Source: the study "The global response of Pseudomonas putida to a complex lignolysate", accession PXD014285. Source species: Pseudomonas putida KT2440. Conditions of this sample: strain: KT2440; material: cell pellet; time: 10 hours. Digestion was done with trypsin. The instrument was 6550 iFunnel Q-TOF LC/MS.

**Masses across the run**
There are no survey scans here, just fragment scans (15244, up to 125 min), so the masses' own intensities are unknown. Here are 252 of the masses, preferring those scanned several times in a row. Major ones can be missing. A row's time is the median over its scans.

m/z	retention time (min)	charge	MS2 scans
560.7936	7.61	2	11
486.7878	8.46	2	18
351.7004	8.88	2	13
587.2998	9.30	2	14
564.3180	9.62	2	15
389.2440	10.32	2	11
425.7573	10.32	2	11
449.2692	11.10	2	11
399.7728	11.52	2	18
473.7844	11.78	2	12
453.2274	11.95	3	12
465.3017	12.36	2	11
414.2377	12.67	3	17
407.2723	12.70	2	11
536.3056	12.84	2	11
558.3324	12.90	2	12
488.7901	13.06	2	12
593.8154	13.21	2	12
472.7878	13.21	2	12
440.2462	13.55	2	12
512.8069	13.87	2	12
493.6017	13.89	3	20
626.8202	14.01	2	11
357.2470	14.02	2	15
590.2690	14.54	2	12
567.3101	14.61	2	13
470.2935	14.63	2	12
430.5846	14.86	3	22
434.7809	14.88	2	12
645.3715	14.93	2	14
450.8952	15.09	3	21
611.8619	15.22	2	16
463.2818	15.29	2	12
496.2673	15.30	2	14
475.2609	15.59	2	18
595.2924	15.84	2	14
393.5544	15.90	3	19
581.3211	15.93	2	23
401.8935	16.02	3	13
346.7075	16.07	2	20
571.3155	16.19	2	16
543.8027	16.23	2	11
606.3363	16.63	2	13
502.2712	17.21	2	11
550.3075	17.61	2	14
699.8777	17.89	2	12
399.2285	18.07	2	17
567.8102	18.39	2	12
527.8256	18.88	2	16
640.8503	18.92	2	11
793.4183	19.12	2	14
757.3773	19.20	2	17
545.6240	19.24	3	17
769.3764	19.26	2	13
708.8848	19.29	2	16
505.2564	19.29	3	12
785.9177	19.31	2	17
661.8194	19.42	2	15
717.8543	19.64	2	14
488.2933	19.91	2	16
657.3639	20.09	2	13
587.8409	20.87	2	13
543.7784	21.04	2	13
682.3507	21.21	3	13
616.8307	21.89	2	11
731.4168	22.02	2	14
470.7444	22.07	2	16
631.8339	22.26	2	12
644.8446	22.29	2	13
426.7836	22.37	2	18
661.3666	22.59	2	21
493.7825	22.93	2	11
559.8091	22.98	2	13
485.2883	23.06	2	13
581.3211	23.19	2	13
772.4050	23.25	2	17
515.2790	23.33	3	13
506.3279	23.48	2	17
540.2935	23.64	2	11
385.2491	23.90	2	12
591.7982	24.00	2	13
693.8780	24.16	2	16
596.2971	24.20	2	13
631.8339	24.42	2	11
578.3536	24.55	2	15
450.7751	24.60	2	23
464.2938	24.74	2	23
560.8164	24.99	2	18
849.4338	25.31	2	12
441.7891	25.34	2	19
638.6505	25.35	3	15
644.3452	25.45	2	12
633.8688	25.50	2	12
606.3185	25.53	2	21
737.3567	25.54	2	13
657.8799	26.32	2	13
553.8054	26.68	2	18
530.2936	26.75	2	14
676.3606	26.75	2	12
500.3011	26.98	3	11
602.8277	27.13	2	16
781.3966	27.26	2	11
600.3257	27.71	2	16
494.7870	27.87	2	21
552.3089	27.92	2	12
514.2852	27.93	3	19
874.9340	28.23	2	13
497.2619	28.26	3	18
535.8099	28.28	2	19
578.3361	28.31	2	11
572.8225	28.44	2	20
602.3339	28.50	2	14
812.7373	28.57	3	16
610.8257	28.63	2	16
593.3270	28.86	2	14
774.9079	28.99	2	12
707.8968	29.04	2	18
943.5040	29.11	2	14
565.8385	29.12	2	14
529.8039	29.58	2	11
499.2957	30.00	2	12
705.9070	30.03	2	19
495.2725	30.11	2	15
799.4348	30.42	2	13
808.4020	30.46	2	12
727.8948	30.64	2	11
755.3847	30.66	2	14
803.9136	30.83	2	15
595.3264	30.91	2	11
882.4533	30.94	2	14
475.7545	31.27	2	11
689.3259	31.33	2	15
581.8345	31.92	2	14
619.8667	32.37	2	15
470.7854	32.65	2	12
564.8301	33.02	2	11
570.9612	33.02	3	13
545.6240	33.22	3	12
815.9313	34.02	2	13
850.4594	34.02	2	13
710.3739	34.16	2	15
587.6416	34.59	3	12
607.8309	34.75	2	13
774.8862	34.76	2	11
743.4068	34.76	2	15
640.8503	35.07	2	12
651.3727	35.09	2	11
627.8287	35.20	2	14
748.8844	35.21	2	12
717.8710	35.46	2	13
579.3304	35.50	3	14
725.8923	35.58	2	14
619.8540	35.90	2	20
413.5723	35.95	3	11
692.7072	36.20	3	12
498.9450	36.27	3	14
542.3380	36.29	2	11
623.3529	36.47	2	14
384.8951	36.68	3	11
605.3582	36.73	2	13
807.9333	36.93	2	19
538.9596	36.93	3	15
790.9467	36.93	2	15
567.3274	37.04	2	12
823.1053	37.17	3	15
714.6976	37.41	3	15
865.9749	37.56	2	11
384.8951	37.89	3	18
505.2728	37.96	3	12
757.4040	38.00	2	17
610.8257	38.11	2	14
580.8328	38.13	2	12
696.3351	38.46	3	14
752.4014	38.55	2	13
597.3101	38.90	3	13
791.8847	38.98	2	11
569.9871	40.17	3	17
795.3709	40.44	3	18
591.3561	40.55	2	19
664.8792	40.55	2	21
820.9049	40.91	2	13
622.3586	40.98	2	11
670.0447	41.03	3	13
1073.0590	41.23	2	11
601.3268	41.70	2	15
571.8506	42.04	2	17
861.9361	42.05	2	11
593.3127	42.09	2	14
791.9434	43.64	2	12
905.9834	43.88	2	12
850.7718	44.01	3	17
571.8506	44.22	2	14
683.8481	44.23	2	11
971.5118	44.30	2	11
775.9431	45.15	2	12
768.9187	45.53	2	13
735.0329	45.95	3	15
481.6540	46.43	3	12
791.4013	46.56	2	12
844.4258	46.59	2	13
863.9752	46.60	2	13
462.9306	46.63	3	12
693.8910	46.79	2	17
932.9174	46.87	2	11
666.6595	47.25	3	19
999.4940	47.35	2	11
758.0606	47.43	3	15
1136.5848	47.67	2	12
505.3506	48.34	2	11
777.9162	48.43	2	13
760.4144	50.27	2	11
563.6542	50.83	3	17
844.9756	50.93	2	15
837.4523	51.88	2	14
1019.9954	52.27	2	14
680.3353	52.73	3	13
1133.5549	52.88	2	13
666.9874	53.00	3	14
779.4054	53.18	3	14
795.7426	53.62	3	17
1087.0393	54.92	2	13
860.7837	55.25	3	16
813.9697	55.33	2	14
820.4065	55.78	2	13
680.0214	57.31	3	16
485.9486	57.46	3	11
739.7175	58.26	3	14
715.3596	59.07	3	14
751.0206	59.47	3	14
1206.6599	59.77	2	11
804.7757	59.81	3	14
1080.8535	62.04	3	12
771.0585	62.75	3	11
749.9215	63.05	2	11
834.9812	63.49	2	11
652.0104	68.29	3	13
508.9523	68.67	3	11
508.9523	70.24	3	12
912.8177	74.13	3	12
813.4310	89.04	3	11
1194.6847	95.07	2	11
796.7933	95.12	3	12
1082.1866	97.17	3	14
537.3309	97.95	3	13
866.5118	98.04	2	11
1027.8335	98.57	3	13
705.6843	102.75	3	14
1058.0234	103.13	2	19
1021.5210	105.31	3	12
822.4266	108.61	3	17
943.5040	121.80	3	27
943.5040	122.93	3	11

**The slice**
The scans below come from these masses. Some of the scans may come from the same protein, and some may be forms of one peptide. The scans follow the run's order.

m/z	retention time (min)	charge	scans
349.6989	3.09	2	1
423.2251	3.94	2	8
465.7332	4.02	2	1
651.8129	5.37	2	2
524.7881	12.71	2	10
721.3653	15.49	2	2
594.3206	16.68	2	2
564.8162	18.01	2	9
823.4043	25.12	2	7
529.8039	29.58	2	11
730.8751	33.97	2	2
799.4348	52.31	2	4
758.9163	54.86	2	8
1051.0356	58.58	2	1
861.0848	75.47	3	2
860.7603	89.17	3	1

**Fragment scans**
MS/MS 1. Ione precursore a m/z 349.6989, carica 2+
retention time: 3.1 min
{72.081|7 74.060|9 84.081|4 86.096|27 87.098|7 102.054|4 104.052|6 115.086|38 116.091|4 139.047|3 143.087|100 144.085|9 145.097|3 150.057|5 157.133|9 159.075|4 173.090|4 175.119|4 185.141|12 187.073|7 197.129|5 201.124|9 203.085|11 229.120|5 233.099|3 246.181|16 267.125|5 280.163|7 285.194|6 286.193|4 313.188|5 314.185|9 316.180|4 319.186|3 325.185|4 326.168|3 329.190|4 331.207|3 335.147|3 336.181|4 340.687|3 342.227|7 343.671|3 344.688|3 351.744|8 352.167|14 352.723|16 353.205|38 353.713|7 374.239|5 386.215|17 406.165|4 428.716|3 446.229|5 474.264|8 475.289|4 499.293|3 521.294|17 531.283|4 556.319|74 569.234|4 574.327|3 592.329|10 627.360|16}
Peak annotations: 175.119: y1 +R; 386.215: y3 +NP; 499.293: y4 +I; 556.319: y5 +G; 627.360: y6 +A; 314.185: y6(2+); 313.188: b4; 115.086: a2; 285.194: a4; 325.185: internal-INP; 86.096: immonium L/I; 87.098: immonium L/I iso1; 116.091: a2 iso1
Candidate: AAGINPR (strong)
Source protein: Tricarboxylate transport protein TctC (PP_1418, Q88N00)

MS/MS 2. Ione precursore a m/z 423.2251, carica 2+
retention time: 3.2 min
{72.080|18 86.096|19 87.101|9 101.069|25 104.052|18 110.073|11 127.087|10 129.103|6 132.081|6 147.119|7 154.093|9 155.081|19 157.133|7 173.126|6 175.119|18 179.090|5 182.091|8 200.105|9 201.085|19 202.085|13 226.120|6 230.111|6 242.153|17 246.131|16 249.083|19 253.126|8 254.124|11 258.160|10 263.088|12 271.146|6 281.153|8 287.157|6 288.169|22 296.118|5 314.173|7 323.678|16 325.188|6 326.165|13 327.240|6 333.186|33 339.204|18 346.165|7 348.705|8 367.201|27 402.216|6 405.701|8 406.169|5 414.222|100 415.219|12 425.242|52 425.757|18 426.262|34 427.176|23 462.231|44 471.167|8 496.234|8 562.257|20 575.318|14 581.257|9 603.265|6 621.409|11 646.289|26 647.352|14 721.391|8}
Peak annotations: 175.119: y1 +R; 333.186: y3 +SA; 462.231: y4 +E; 575.318: y5 +L; 323.678: y6(2+) +A; 200.105: b2 +QA; 182.091: b2-H2O; 253.126: b3-H2O; 367.201: b4-NH3; 496.234: b5-NH3; 414.222: prec-H2O(2+); 314.173: internal-ALE; 86.096: immonium L/I
Candidate: QAALESAR (very strong)
Source protein: dihydrouracil dehydrogenase (NAD(+)) (pydX, Q88FQ1)

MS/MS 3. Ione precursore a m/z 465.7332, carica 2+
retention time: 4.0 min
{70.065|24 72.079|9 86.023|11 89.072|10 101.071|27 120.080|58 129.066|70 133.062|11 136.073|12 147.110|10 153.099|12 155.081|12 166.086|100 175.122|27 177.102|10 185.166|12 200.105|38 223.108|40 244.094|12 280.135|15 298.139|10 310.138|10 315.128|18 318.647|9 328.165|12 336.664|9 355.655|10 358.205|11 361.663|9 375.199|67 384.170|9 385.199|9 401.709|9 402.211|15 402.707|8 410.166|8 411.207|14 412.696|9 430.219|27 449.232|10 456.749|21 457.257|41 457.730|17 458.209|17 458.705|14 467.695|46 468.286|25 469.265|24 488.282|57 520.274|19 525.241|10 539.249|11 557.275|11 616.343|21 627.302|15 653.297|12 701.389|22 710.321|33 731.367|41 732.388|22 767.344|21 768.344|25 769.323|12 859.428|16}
Peak annotations: 175.122: y1 +R; 375.199: y3 +AE; 488.282: y4 +L; 616.343: y5 +Q; 731.367: y6 +D; 401.709: y7(2+) +A; 859.428: y8 +G; 430.219: y8(2+); 129.066: b2 +AG; 200.105: b3 +A; 315.128: b4 +D; 627.302: b7 +QLA; 539.249: b6-NH3; 101.071: a2; 244.094: internal-GAD
Candidate: AGADQLAER (very strong)
Source protein: dihydrouracil dehydrogenase (NAD(+)) (pydX, Q88FQ1)

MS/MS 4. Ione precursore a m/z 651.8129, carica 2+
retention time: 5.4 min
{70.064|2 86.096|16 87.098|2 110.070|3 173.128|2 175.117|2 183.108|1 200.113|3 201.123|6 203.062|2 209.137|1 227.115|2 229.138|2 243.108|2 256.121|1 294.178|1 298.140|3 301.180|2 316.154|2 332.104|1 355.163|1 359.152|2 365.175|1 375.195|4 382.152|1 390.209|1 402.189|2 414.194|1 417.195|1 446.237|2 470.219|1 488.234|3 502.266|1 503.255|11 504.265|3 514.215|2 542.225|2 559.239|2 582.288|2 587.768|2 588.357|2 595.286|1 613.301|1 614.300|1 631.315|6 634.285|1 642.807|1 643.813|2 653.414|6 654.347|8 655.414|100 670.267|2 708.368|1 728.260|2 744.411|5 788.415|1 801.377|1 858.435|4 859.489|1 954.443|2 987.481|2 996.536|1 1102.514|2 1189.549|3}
Peak annotations: 175.117: y1 +R; 375.195: y3 +AE; 446.237: y4 +A; 503.255: y5 +G; 631.315: y6 +Q; 744.411: y7 +L; 858.435: y8 +N; 987.481: y9 +E; 1102.514: y10 +D; 1189.549: y11 +S; 595.286: y11(2+); 201.123: b2 +IS; 316.154: b3 +D; 559.239: b5 +EN; 613.301: y6-H2O; 614.300: y6-NH3; 298.140: b3-H2O; 173.128: a2; 642.807: prec-H2O(2+); 86.096: immonium L/I; 87.098: immonium L/I iso1
Candidate: ISDENLQGAAER (very strong)
Source protein: dihydrouracil dehydrogenase (NAD(+)) (pydX, Q88FQ1)

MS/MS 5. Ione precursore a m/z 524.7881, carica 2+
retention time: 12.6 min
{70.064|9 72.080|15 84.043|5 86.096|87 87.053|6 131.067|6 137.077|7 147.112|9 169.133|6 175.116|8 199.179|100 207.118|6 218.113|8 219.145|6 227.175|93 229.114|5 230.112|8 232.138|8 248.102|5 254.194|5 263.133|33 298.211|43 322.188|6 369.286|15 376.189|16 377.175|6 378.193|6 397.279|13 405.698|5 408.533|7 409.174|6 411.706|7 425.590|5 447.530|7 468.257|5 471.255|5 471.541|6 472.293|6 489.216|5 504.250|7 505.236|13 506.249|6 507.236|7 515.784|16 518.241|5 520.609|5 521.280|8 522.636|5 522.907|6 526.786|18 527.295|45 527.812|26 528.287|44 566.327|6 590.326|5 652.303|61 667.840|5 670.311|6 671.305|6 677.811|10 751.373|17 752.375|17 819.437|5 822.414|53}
Peak annotations: 175.116: y1 +R; 505.236: y4 +SEN; 652.303: y5 +F; 751.373: y6 +V; 376.189: y6(2+); 822.414: y7 +A; 411.706: y7(2+); 468.257: y8(2+) +L; 227.175: b2 +IL; 298.211: b3 +A; 397.279: b4 +V; 199.179: a2; 369.286: a4; 515.784: prec-H2O(2+); 72.080: immonium V; 86.096: immonium L/I
Candidate: ILAVFSENR (weak) or LLAVFSENR (weak)
Source protein: Tricarboxylate transport protein TctC (PP_1418, Q88N00)

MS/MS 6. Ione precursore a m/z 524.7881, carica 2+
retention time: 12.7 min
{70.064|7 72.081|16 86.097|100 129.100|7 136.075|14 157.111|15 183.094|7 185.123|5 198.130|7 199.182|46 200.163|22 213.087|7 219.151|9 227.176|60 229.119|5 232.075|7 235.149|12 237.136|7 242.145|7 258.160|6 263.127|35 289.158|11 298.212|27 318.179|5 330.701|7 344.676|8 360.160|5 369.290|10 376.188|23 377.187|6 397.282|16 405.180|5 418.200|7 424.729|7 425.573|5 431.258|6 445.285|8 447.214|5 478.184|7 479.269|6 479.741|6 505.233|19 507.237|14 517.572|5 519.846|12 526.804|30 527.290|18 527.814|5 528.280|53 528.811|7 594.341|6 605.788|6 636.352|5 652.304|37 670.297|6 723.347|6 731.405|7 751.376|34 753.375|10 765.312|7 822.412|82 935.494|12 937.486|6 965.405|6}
Peak annotations: 289.158: y2 +NR; 418.200: y3 +E; 505.233: y4 +S; 652.304: y5 +F; 751.376: y6 +V; 376.188: y6(2+); 822.412: y7 +A; 935.494: y8 +L; 227.176: b2 +IL; 298.212: b3 +A; 397.282: b4 +V; 199.182: a2; 318.179: internal-AVF; 72.081: immonium V; 86.097: immonium L/I
Candidate: ILAVFSENR (weak) or LLAVFSENR (weak)
Source protein: Tricarboxylate transport protein TctC (PP_1418, Q88N00)

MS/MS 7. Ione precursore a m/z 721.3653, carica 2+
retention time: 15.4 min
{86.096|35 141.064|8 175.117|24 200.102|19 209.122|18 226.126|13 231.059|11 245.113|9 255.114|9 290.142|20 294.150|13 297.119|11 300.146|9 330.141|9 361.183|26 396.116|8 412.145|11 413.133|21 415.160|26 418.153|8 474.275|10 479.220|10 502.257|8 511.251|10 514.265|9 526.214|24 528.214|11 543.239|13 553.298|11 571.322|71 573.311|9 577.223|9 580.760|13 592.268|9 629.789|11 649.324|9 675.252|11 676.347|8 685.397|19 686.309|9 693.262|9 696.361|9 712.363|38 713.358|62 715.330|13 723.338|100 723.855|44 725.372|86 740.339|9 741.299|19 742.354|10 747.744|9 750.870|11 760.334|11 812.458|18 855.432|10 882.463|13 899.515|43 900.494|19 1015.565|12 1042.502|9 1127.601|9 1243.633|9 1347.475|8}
Peak annotations: 175.117: y1 +R; 290.142: y2 +D; 361.183: y3 +A; 474.275: y4 +L; 571.322: y5 +P; 812.458: y7 +QL; 1127.601: y10 +DLS; 200.102: b2 +QA; 543.239: b5 +DDL; 882.463: y8-NH3; 297.119: b3-H2O; 412.145: b4-H2O; 413.133: b4-NH3; 526.214: b5-NH3; 741.299: b7-NH3; 712.363: prec-H2O(2+); 86.096: immonium L/I
Candidate: QADDLSQLPLADR (very strong)
Source protein: dihydrouracil dehydrogenase (NAD(+)) (pydX, Q88FQ1)

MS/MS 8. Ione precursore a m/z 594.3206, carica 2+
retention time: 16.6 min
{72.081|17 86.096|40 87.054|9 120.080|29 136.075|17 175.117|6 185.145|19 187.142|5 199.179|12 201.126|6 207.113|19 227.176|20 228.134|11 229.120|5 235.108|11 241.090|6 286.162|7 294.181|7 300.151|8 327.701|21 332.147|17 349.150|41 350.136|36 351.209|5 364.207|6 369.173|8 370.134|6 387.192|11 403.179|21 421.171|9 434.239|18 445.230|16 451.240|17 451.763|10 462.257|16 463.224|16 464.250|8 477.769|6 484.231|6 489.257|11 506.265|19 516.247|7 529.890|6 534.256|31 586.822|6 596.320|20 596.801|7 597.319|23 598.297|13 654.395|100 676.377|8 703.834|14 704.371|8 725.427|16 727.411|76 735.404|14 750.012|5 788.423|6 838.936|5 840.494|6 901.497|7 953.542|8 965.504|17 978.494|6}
Peak annotations: 175.117: y1 +R; 654.395: y6; 327.701: y6(2+); 725.427: y7 +A; 953.542: y9 +DL; 235.108: b2 +FS; 350.136: b3 +D; 463.224: b4 +L; 534.256: b5 +A; 516.247: b5-H2O; 207.113: a2; 506.265: a5; 86.096: immonium L/I; 120.080: immonium F
Candidate: FSDLAPPLTAR (very strong)
Source protein: dihydrouracil dehydrogenase (NAD(+)) (pydX, Q88FQ1)

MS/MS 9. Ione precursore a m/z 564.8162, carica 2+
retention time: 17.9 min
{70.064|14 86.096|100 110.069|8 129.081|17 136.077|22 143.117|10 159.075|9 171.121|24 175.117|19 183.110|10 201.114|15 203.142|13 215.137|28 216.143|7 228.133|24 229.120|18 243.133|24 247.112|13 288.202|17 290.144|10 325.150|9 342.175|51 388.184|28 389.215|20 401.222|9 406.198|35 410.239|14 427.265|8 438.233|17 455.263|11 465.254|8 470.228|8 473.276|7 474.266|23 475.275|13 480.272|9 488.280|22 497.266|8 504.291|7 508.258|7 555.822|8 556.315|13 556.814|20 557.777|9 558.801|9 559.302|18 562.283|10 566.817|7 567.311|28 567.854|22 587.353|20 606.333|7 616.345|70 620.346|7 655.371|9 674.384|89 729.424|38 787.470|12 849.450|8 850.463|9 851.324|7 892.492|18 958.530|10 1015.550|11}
Peak annotations: 175.117: y1 +R; 288.202: y2 +L; 474.266: y4 +GE; 587.353: y5 +L; 674.384: y6 +S; 787.470: y7 +L; 958.530: y9 +GN; 1015.550: y10 +G; 228.133: b3 +LGG; 342.175: b4 +N; 455.263: b5 +L; 655.371: b7 +SL; 325.150: b4-NH3; 438.233: b5-NH3; 143.117: a2; 427.265: a5; 555.822: prec-H2O(2+); 556.315: prec-NH3(2+); 86.096: immonium L/I
Candidate: LGGNLSLGELR (very strong)
Source protein: dihydrouracil dehydrogenase (NAD(+)) (pydX, Q88FQ1)

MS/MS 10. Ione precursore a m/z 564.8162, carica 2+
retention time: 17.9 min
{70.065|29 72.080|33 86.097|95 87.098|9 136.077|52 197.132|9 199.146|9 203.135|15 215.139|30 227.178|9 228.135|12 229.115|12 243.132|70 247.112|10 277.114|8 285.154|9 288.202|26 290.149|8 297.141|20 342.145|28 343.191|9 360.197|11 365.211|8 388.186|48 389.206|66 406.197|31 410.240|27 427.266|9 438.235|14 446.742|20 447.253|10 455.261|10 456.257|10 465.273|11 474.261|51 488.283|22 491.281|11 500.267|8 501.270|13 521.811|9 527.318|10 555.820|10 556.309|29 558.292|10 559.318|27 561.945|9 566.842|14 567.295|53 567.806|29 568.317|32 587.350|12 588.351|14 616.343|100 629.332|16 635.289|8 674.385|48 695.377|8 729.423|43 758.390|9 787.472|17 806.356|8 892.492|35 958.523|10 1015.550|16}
Same precursor as scan 9 and at about the same time. Shared peaks include scan 9's b5, y2, y4, y5, y6, y7, y9 and y10.
Peak annotations: 288.202: y2 +LR; 474.261: y4 +GE; 587.350: y5 +L; 674.385: y6 +S; 787.472: y7 +L; 958.523: y9 +GN; 1015.550: y10 +G; 228.135: b3 +LGG; 455.261: b5 +NL; 456.257: y4-H2O; 438.235: b5-NH3; 695.377: b8-NH3; 427.266: a5; 555.820: prec-H2O(2+); 556.309: prec-NH3(2+); 285.154: internal-GNL; 86.097: immonium L/I
Candidate: LGGNLSLGELR (very strong)
Source protein: dihydrouracil dehydrogenase (NAD(+)) (pydX, Q88FQ1)

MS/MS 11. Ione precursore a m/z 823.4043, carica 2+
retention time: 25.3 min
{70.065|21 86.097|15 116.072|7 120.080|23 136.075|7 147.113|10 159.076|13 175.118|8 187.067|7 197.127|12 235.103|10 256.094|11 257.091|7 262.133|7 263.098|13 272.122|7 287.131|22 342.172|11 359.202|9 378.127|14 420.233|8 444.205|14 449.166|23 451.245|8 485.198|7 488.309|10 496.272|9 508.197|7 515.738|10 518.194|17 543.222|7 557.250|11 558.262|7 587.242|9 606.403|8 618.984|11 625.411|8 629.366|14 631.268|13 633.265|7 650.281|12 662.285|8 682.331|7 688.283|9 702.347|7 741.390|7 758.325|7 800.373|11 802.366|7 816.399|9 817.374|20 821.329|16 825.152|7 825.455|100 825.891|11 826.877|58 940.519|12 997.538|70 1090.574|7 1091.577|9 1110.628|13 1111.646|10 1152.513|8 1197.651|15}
Peak annotations: 175.118: y1 +R; 629.366: y6; 940.519: y9 +DPV; 997.538: y10 +G; 1110.628: y11 +L; 1197.651: y12 +S; 263.098: b2 +FD; 378.127: b3 +D; 449.166: b4 +A; 821.329: b8; 518.194: b5-H2O; 631.268: b6-H2O; 688.283: b7-H2O; 235.103: a2; 70.065: immonium P; 86.097: immonium L/I; 120.080: immonium F
Candidate: FDDASLGDPVAAQLAR (very strong)
Source protein: dihydrouracil dehydrogenase (NAD(+)) (pydX, Q88FQ1)

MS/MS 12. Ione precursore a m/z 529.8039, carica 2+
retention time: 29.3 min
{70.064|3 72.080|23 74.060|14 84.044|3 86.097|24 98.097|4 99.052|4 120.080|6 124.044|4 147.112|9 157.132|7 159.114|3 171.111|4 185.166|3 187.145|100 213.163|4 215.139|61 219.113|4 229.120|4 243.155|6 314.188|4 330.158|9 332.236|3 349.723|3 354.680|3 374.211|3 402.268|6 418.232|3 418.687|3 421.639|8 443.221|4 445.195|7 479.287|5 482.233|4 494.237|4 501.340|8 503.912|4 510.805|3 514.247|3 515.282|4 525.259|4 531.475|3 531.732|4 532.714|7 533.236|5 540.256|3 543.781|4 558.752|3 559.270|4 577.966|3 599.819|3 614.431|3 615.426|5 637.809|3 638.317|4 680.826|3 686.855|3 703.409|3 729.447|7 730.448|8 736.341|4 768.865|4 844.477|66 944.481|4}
Peak annotations: 147.112: y1 +K; 402.268: y4 +AAL; 501.340: y5 +V; 614.431: y6 +L; 729.447: y7 +D; 844.477: y8 +D; 479.287: y9(2+) +L; 215.139: b2 +TL; 445.195: b4 +DD; 540.256: b5-H2O; 74.060: a1; 187.145: a2; 171.111: internal-VA; 229.120: internal-LD; 72.080: immonium V; 86.097: immonium L/I
Candidate: TLDDLVAALK (very strong)
Source protein: Tricarboxylate transport protein TctC (PP_1418, Q88N00)

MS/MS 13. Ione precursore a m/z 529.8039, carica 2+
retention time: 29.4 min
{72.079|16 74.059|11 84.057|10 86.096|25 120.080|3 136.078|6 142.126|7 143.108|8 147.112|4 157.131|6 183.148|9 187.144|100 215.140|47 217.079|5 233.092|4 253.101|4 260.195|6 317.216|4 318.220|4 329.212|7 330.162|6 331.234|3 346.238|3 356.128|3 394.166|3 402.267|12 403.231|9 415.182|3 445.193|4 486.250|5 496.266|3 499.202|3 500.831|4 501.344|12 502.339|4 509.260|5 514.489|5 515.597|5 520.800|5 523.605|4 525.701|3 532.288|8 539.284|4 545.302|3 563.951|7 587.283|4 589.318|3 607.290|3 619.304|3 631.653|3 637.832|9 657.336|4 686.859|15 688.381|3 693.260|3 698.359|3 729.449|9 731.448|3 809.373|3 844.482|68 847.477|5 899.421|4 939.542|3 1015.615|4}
Same precursor as scan 12 and at about the same time. The peaks in common include that scan's b2, b4, y1, y4, y5, y7 and y8.
Peak annotations: 147.112: y1 +K; 260.195: y2 +L; 331.234: y3 +A; 402.267: y4 +A; 501.344: y5 +V; 729.449: y7 +DL; 844.482: y8 +D; 215.140: b2 +TL; 330.162: b3 +D; 445.193: b4 +D; 657.336: b6 +LV; 939.542: y9-H2O; 74.059: a1; 187.144: a2; 520.800: prec-H2O(2+); 72.079: immonium V; 86.096: immonium L/I
Candidate: TLDDLVAALK (very strong)
Source protein: Tricarboxylate transport protein TctC (PP_1418, Q88N00)

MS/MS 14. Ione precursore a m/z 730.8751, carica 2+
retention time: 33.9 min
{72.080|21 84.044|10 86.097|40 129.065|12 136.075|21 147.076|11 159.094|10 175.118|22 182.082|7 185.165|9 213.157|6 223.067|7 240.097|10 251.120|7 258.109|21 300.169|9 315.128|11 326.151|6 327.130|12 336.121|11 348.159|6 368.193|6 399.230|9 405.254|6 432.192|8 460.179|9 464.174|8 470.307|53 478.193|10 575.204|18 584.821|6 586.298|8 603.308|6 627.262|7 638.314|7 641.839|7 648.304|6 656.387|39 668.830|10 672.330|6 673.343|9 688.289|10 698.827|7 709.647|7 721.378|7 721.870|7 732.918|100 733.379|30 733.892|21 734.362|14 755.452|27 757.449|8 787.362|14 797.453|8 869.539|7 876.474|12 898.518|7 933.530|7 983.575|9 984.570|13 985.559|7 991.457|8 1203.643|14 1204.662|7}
Peak annotations: 175.118: y1 +R; 470.307: y4 +PVV; 656.387: y5 +W; 755.452: y6 +V; 983.575: y8 +DI; 1203.643: y10 +GY; 258.109: b2 +EQ; 315.128: b3 +G; 478.193: b4 +Y; 991.457: b8; 240.097: b2-H2O; 460.179: b4-H2O; 575.204: b5-H2O; 688.289: b6-H2O; 787.362: b7-H2O; 721.870: prec-H2O(2+); 185.165: internal-IV-CO; 213.157: internal-IV; 336.121: internal-GYD; 464.174: internal-QGYD; 72.080: immonium V; 84.044: immonium E-H2O; 86.097: immonium L/I; 136.075: immonium Y; 159.094: immonium W
Candidate: EQGYDIVWPVVR (very strong)
Source protein: Tricarboxylate transport protein TctC (PP_1418, Q88N00)

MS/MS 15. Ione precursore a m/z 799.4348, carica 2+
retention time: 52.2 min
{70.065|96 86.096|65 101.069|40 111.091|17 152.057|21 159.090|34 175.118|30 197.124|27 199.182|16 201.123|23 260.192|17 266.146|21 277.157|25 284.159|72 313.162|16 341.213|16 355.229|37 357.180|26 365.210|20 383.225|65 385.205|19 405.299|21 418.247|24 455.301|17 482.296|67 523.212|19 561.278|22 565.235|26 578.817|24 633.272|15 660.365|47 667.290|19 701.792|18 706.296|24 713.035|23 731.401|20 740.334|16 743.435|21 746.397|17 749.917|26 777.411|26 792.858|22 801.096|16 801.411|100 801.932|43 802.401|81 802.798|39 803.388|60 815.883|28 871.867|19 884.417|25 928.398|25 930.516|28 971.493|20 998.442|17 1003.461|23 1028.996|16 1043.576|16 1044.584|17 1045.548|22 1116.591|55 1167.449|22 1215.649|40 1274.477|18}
Peak annotations: 175.118: y1 +R; 930.516: y8; 1045.548: y9 +D; 1116.591: y10 +A; 1215.649: y11 +V; 197.124: b2 +VP; 284.159: b3 +S; 383.225: b4 +V; 482.296: b5 +V; 266.146: b3-H2O; 385.205: internal-VVAD; 70.065: immonium P; 86.096: immonium L/I
Candidate: VPSVVADSLEAIIER (very strong)
Source protein: UDP-N-acetylmuramate--L-alanyl-gamma-D-glutamyl-meso-2,6-diaminoheptandioate ligase (mpl, Q88QE7)

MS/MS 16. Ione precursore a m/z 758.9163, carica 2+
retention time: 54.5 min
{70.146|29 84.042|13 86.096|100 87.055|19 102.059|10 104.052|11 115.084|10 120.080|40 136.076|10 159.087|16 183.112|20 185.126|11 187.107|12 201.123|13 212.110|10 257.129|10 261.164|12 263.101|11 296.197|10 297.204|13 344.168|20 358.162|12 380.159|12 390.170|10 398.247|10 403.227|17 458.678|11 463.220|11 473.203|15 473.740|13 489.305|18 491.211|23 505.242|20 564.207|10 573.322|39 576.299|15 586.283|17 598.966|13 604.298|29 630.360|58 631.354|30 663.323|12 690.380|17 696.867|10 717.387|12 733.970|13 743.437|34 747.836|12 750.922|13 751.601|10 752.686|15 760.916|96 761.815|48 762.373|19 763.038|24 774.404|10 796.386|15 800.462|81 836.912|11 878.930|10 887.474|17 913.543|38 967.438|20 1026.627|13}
Peak annotations: 403.227: y3 +EVR; 630.360: y6 +GGI; 743.437: y7 +I; 800.462: y8 +G; 913.543: y9 +L; 1026.627: y10 +L; 491.211: b4; 604.298: b5 +L; 717.387: b6 +L; 774.404: b7 +G; 887.474: b8 +I; 473.203: b4-H2O; 586.283: b5-H2O; 201.123: a2; 463.220: a4; 576.299: a5; 86.096: immonium L/I; 120.080: immonium F
Candidate: EVDFLLGIGGIEVR (strong)
Source protein: dihydrouracil dehydrogenase (NAD(+)) (pydX, Q88FQ1)

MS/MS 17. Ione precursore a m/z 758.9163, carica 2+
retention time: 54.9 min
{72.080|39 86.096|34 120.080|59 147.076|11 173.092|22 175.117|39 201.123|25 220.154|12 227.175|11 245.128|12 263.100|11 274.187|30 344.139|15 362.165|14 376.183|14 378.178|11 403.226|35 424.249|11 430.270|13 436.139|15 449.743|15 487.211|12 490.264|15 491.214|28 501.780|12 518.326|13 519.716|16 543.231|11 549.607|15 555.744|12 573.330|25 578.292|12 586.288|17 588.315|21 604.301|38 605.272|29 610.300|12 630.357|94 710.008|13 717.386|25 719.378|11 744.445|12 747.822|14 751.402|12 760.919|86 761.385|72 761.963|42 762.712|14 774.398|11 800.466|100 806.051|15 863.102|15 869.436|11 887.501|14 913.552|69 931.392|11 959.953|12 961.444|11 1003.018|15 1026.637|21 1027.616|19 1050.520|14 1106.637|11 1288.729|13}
The same precursor as scan 16 and at about the same time. Shared peaks include scan 16's b5, b6, b7, y3, y6, y8, y9 and y10.
Peak annotations: 175.117: y1 +R; 274.187: y2 +V; 403.226: y3 +E; 573.330: y5 +GI; 630.357: y6 +G; 800.466: y8 +GI; 913.552: y9 +L; 1026.637: y10 +L; 1288.729: y12 +DF; 344.139: b3 +EVD; 491.214: b4 +F; 604.301: b5 +L; 717.386: b6 +L; 774.398: b7 +G; 887.501: b8 +I; 586.288: b5-H2O; 201.123: a2; 227.175: internal-LL; 263.100: internal-DF; 72.080: immonium V; 86.096: immonium L/I; 120.080: immonium F
Candidate: EVDFLLGIGGIEVR (very strong)
Source protein: dihydrouracil dehydrogenase (NAD(+)) (pydX, Q88FQ1)

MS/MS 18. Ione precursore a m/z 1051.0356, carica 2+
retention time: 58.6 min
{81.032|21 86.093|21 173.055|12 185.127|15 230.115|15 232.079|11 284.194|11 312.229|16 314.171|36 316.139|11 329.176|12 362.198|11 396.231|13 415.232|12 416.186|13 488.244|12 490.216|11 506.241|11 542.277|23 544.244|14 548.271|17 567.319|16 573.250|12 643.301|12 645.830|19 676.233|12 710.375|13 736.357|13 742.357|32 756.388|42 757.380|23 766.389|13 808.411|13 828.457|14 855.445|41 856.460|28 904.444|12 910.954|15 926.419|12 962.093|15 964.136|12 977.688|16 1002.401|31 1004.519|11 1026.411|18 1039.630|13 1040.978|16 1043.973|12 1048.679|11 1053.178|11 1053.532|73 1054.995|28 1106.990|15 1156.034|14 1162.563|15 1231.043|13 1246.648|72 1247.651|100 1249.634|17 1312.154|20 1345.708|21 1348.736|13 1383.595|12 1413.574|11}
Peak annotations: 1246.648: y11; 1345.708: y12 +V; 185.127: b2 +LA; 314.171: b3 +E; 542.277: b5 +LD; 756.388: b7 +DV; 855.445: b8 +V; 1247.651: y11 iso1
Candidate: LAELDDVVPFLTENELGAR (strong)
Source protein: ThiJ/PfpI family protein (PP_3431, Q88HC9)

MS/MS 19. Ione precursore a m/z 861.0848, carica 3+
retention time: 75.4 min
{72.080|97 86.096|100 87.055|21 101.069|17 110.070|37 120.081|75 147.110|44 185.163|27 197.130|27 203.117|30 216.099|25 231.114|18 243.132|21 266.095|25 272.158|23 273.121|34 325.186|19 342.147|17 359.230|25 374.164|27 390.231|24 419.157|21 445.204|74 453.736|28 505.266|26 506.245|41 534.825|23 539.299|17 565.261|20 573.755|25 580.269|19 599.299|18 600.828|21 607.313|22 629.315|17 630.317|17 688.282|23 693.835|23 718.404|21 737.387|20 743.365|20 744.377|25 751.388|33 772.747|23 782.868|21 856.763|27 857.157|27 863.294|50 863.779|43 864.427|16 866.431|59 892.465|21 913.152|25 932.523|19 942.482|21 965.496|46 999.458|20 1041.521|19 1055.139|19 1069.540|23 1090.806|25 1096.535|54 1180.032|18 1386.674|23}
Peak annotations: 147.110: y1 +K; 390.231: y4 +GSV; 505.266: y5 +N[Deamidated]; 751.388: y7 +FV; 866.431: y8 +D; 965.496: y9 +V; 1096.535: y10 +M; 445.204: b5; 1386.674: b14; 273.121: internal-SGQ; 325.186: internal-PGGL; 72.080: immonium V; 86.096: immonium L/I; 87.055: immonium N; 120.081: immonium F
Candidate: ATSGQPGGLQNFVEVMVDFVN[Deamidated]GSVK (moderate)
Source protein: ATP synthase subunit a (atpB, Q88BW8), if the peptide is right

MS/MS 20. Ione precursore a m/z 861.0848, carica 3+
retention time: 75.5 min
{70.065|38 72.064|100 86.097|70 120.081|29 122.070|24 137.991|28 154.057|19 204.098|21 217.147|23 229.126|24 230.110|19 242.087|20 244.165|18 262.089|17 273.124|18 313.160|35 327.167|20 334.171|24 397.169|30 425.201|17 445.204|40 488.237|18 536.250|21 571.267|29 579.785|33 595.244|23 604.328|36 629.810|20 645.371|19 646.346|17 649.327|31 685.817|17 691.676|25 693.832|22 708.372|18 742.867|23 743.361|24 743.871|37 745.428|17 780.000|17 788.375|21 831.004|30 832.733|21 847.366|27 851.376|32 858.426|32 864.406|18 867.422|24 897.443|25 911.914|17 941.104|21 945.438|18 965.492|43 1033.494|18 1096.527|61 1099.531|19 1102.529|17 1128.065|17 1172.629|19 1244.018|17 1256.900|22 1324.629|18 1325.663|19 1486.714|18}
Peak annotations: no ion series assigned
Candidate: no reliable match

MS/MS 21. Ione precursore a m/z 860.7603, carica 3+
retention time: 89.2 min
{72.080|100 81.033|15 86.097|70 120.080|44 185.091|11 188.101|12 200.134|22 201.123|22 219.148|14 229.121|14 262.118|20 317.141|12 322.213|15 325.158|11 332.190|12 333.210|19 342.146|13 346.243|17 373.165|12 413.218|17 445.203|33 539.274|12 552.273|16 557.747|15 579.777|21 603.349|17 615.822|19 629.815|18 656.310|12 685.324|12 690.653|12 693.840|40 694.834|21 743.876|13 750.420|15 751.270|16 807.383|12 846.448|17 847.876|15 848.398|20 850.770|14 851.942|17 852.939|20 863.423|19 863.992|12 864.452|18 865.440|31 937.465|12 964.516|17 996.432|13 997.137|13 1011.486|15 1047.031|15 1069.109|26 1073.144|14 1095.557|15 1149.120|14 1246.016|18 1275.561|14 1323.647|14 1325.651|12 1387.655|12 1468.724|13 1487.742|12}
Peak annotations: 333.210: y3 +SVK; 603.349: y6 +VNG; 750.420: y7 +F; 865.440: y8 +D; 964.516: y9 +V; 1095.557: y10 +M; 1323.647: y12 +EV; 317.141: b4; 445.203: b5 +Q; 656.310: b8 +PGG; 1011.486: b11 +LQN; 848.398: y8-NH3; 539.274: y10-H2O(2+); 1468.724: b15-NH3; 413.218: internal-GLQN; 72.080: immonium V; 86.097: immonium L/I; 120.080: immonium F
Candidate: ATSGQPGGLQNFVEVMVDFVNGSVK (strong)
Source protein: ATP synthase subunit a (atpB, Q88BW8)

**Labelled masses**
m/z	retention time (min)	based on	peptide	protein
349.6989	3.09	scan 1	AAGINPR	Tricarboxylate transport protein TctC (Q88N00)
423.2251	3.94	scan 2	QAALESAR	pydX
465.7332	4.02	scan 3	AGADQLAER	pydX
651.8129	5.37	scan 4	ISDENLQGAAER	pydX
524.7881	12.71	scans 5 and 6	ILAVFSENR (I or L uncertain)	Tricarboxylate transport protein TctC (Q88N00)
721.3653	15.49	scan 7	QADDLSQLPLADR	pydX
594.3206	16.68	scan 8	FSDLAPPLTAR	pydX
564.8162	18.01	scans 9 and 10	LGGNLSLGELR	pydX
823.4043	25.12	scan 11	FDDASLGDPVAAQLAR	pydX
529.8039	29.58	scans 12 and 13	TLDDLVAALK	Tricarboxylate transport protein TctC (Q88N00)
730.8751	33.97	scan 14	EQGYDIVWPVVR	Tricarboxylate transport protein TctC (Q88N00)
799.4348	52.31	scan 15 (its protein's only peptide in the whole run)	VPSVVADSLEAIIER	mpl (rests on one peptide)
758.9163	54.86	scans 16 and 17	EVDFLLGIGGIEVR	pydX
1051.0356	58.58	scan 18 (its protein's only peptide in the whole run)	LAELDDVVPFLTENELGAR	ThiJ/PfpI family protein (Q88HC9) (rests on one peptide)
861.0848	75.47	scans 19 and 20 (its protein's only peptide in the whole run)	ATSGQPGGLQNFVEVMVDFVN[Deamidated]GSVK (uncertain)	atpB, if the peptide is right (rests on one peptide)
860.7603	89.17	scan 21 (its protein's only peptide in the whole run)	ATSGQPGGLQNFVEVMVDFVNGSVK	atpB (rests on one peptide)

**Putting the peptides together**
- Scans 1, 5, 6, 12, 13 and 14: 4 peptides of Tricarboxylate transport protein TctC (PP_1418, Q88N00). These scans cover residues 137-146, 174-180, 223-231 and 245-256 of its 326 residues.
- Scans 2, 3, 4, 7, 8, 9, 10, 11, 16 and 17: 8 peptides of dihydrouracil dehydrogenase (NAD(+)) (pydX, Q88FQ1). These scans cover residues 13-40, 66-77, 196-209, 214-224, 264-276 and 383-398 of its 455 residues.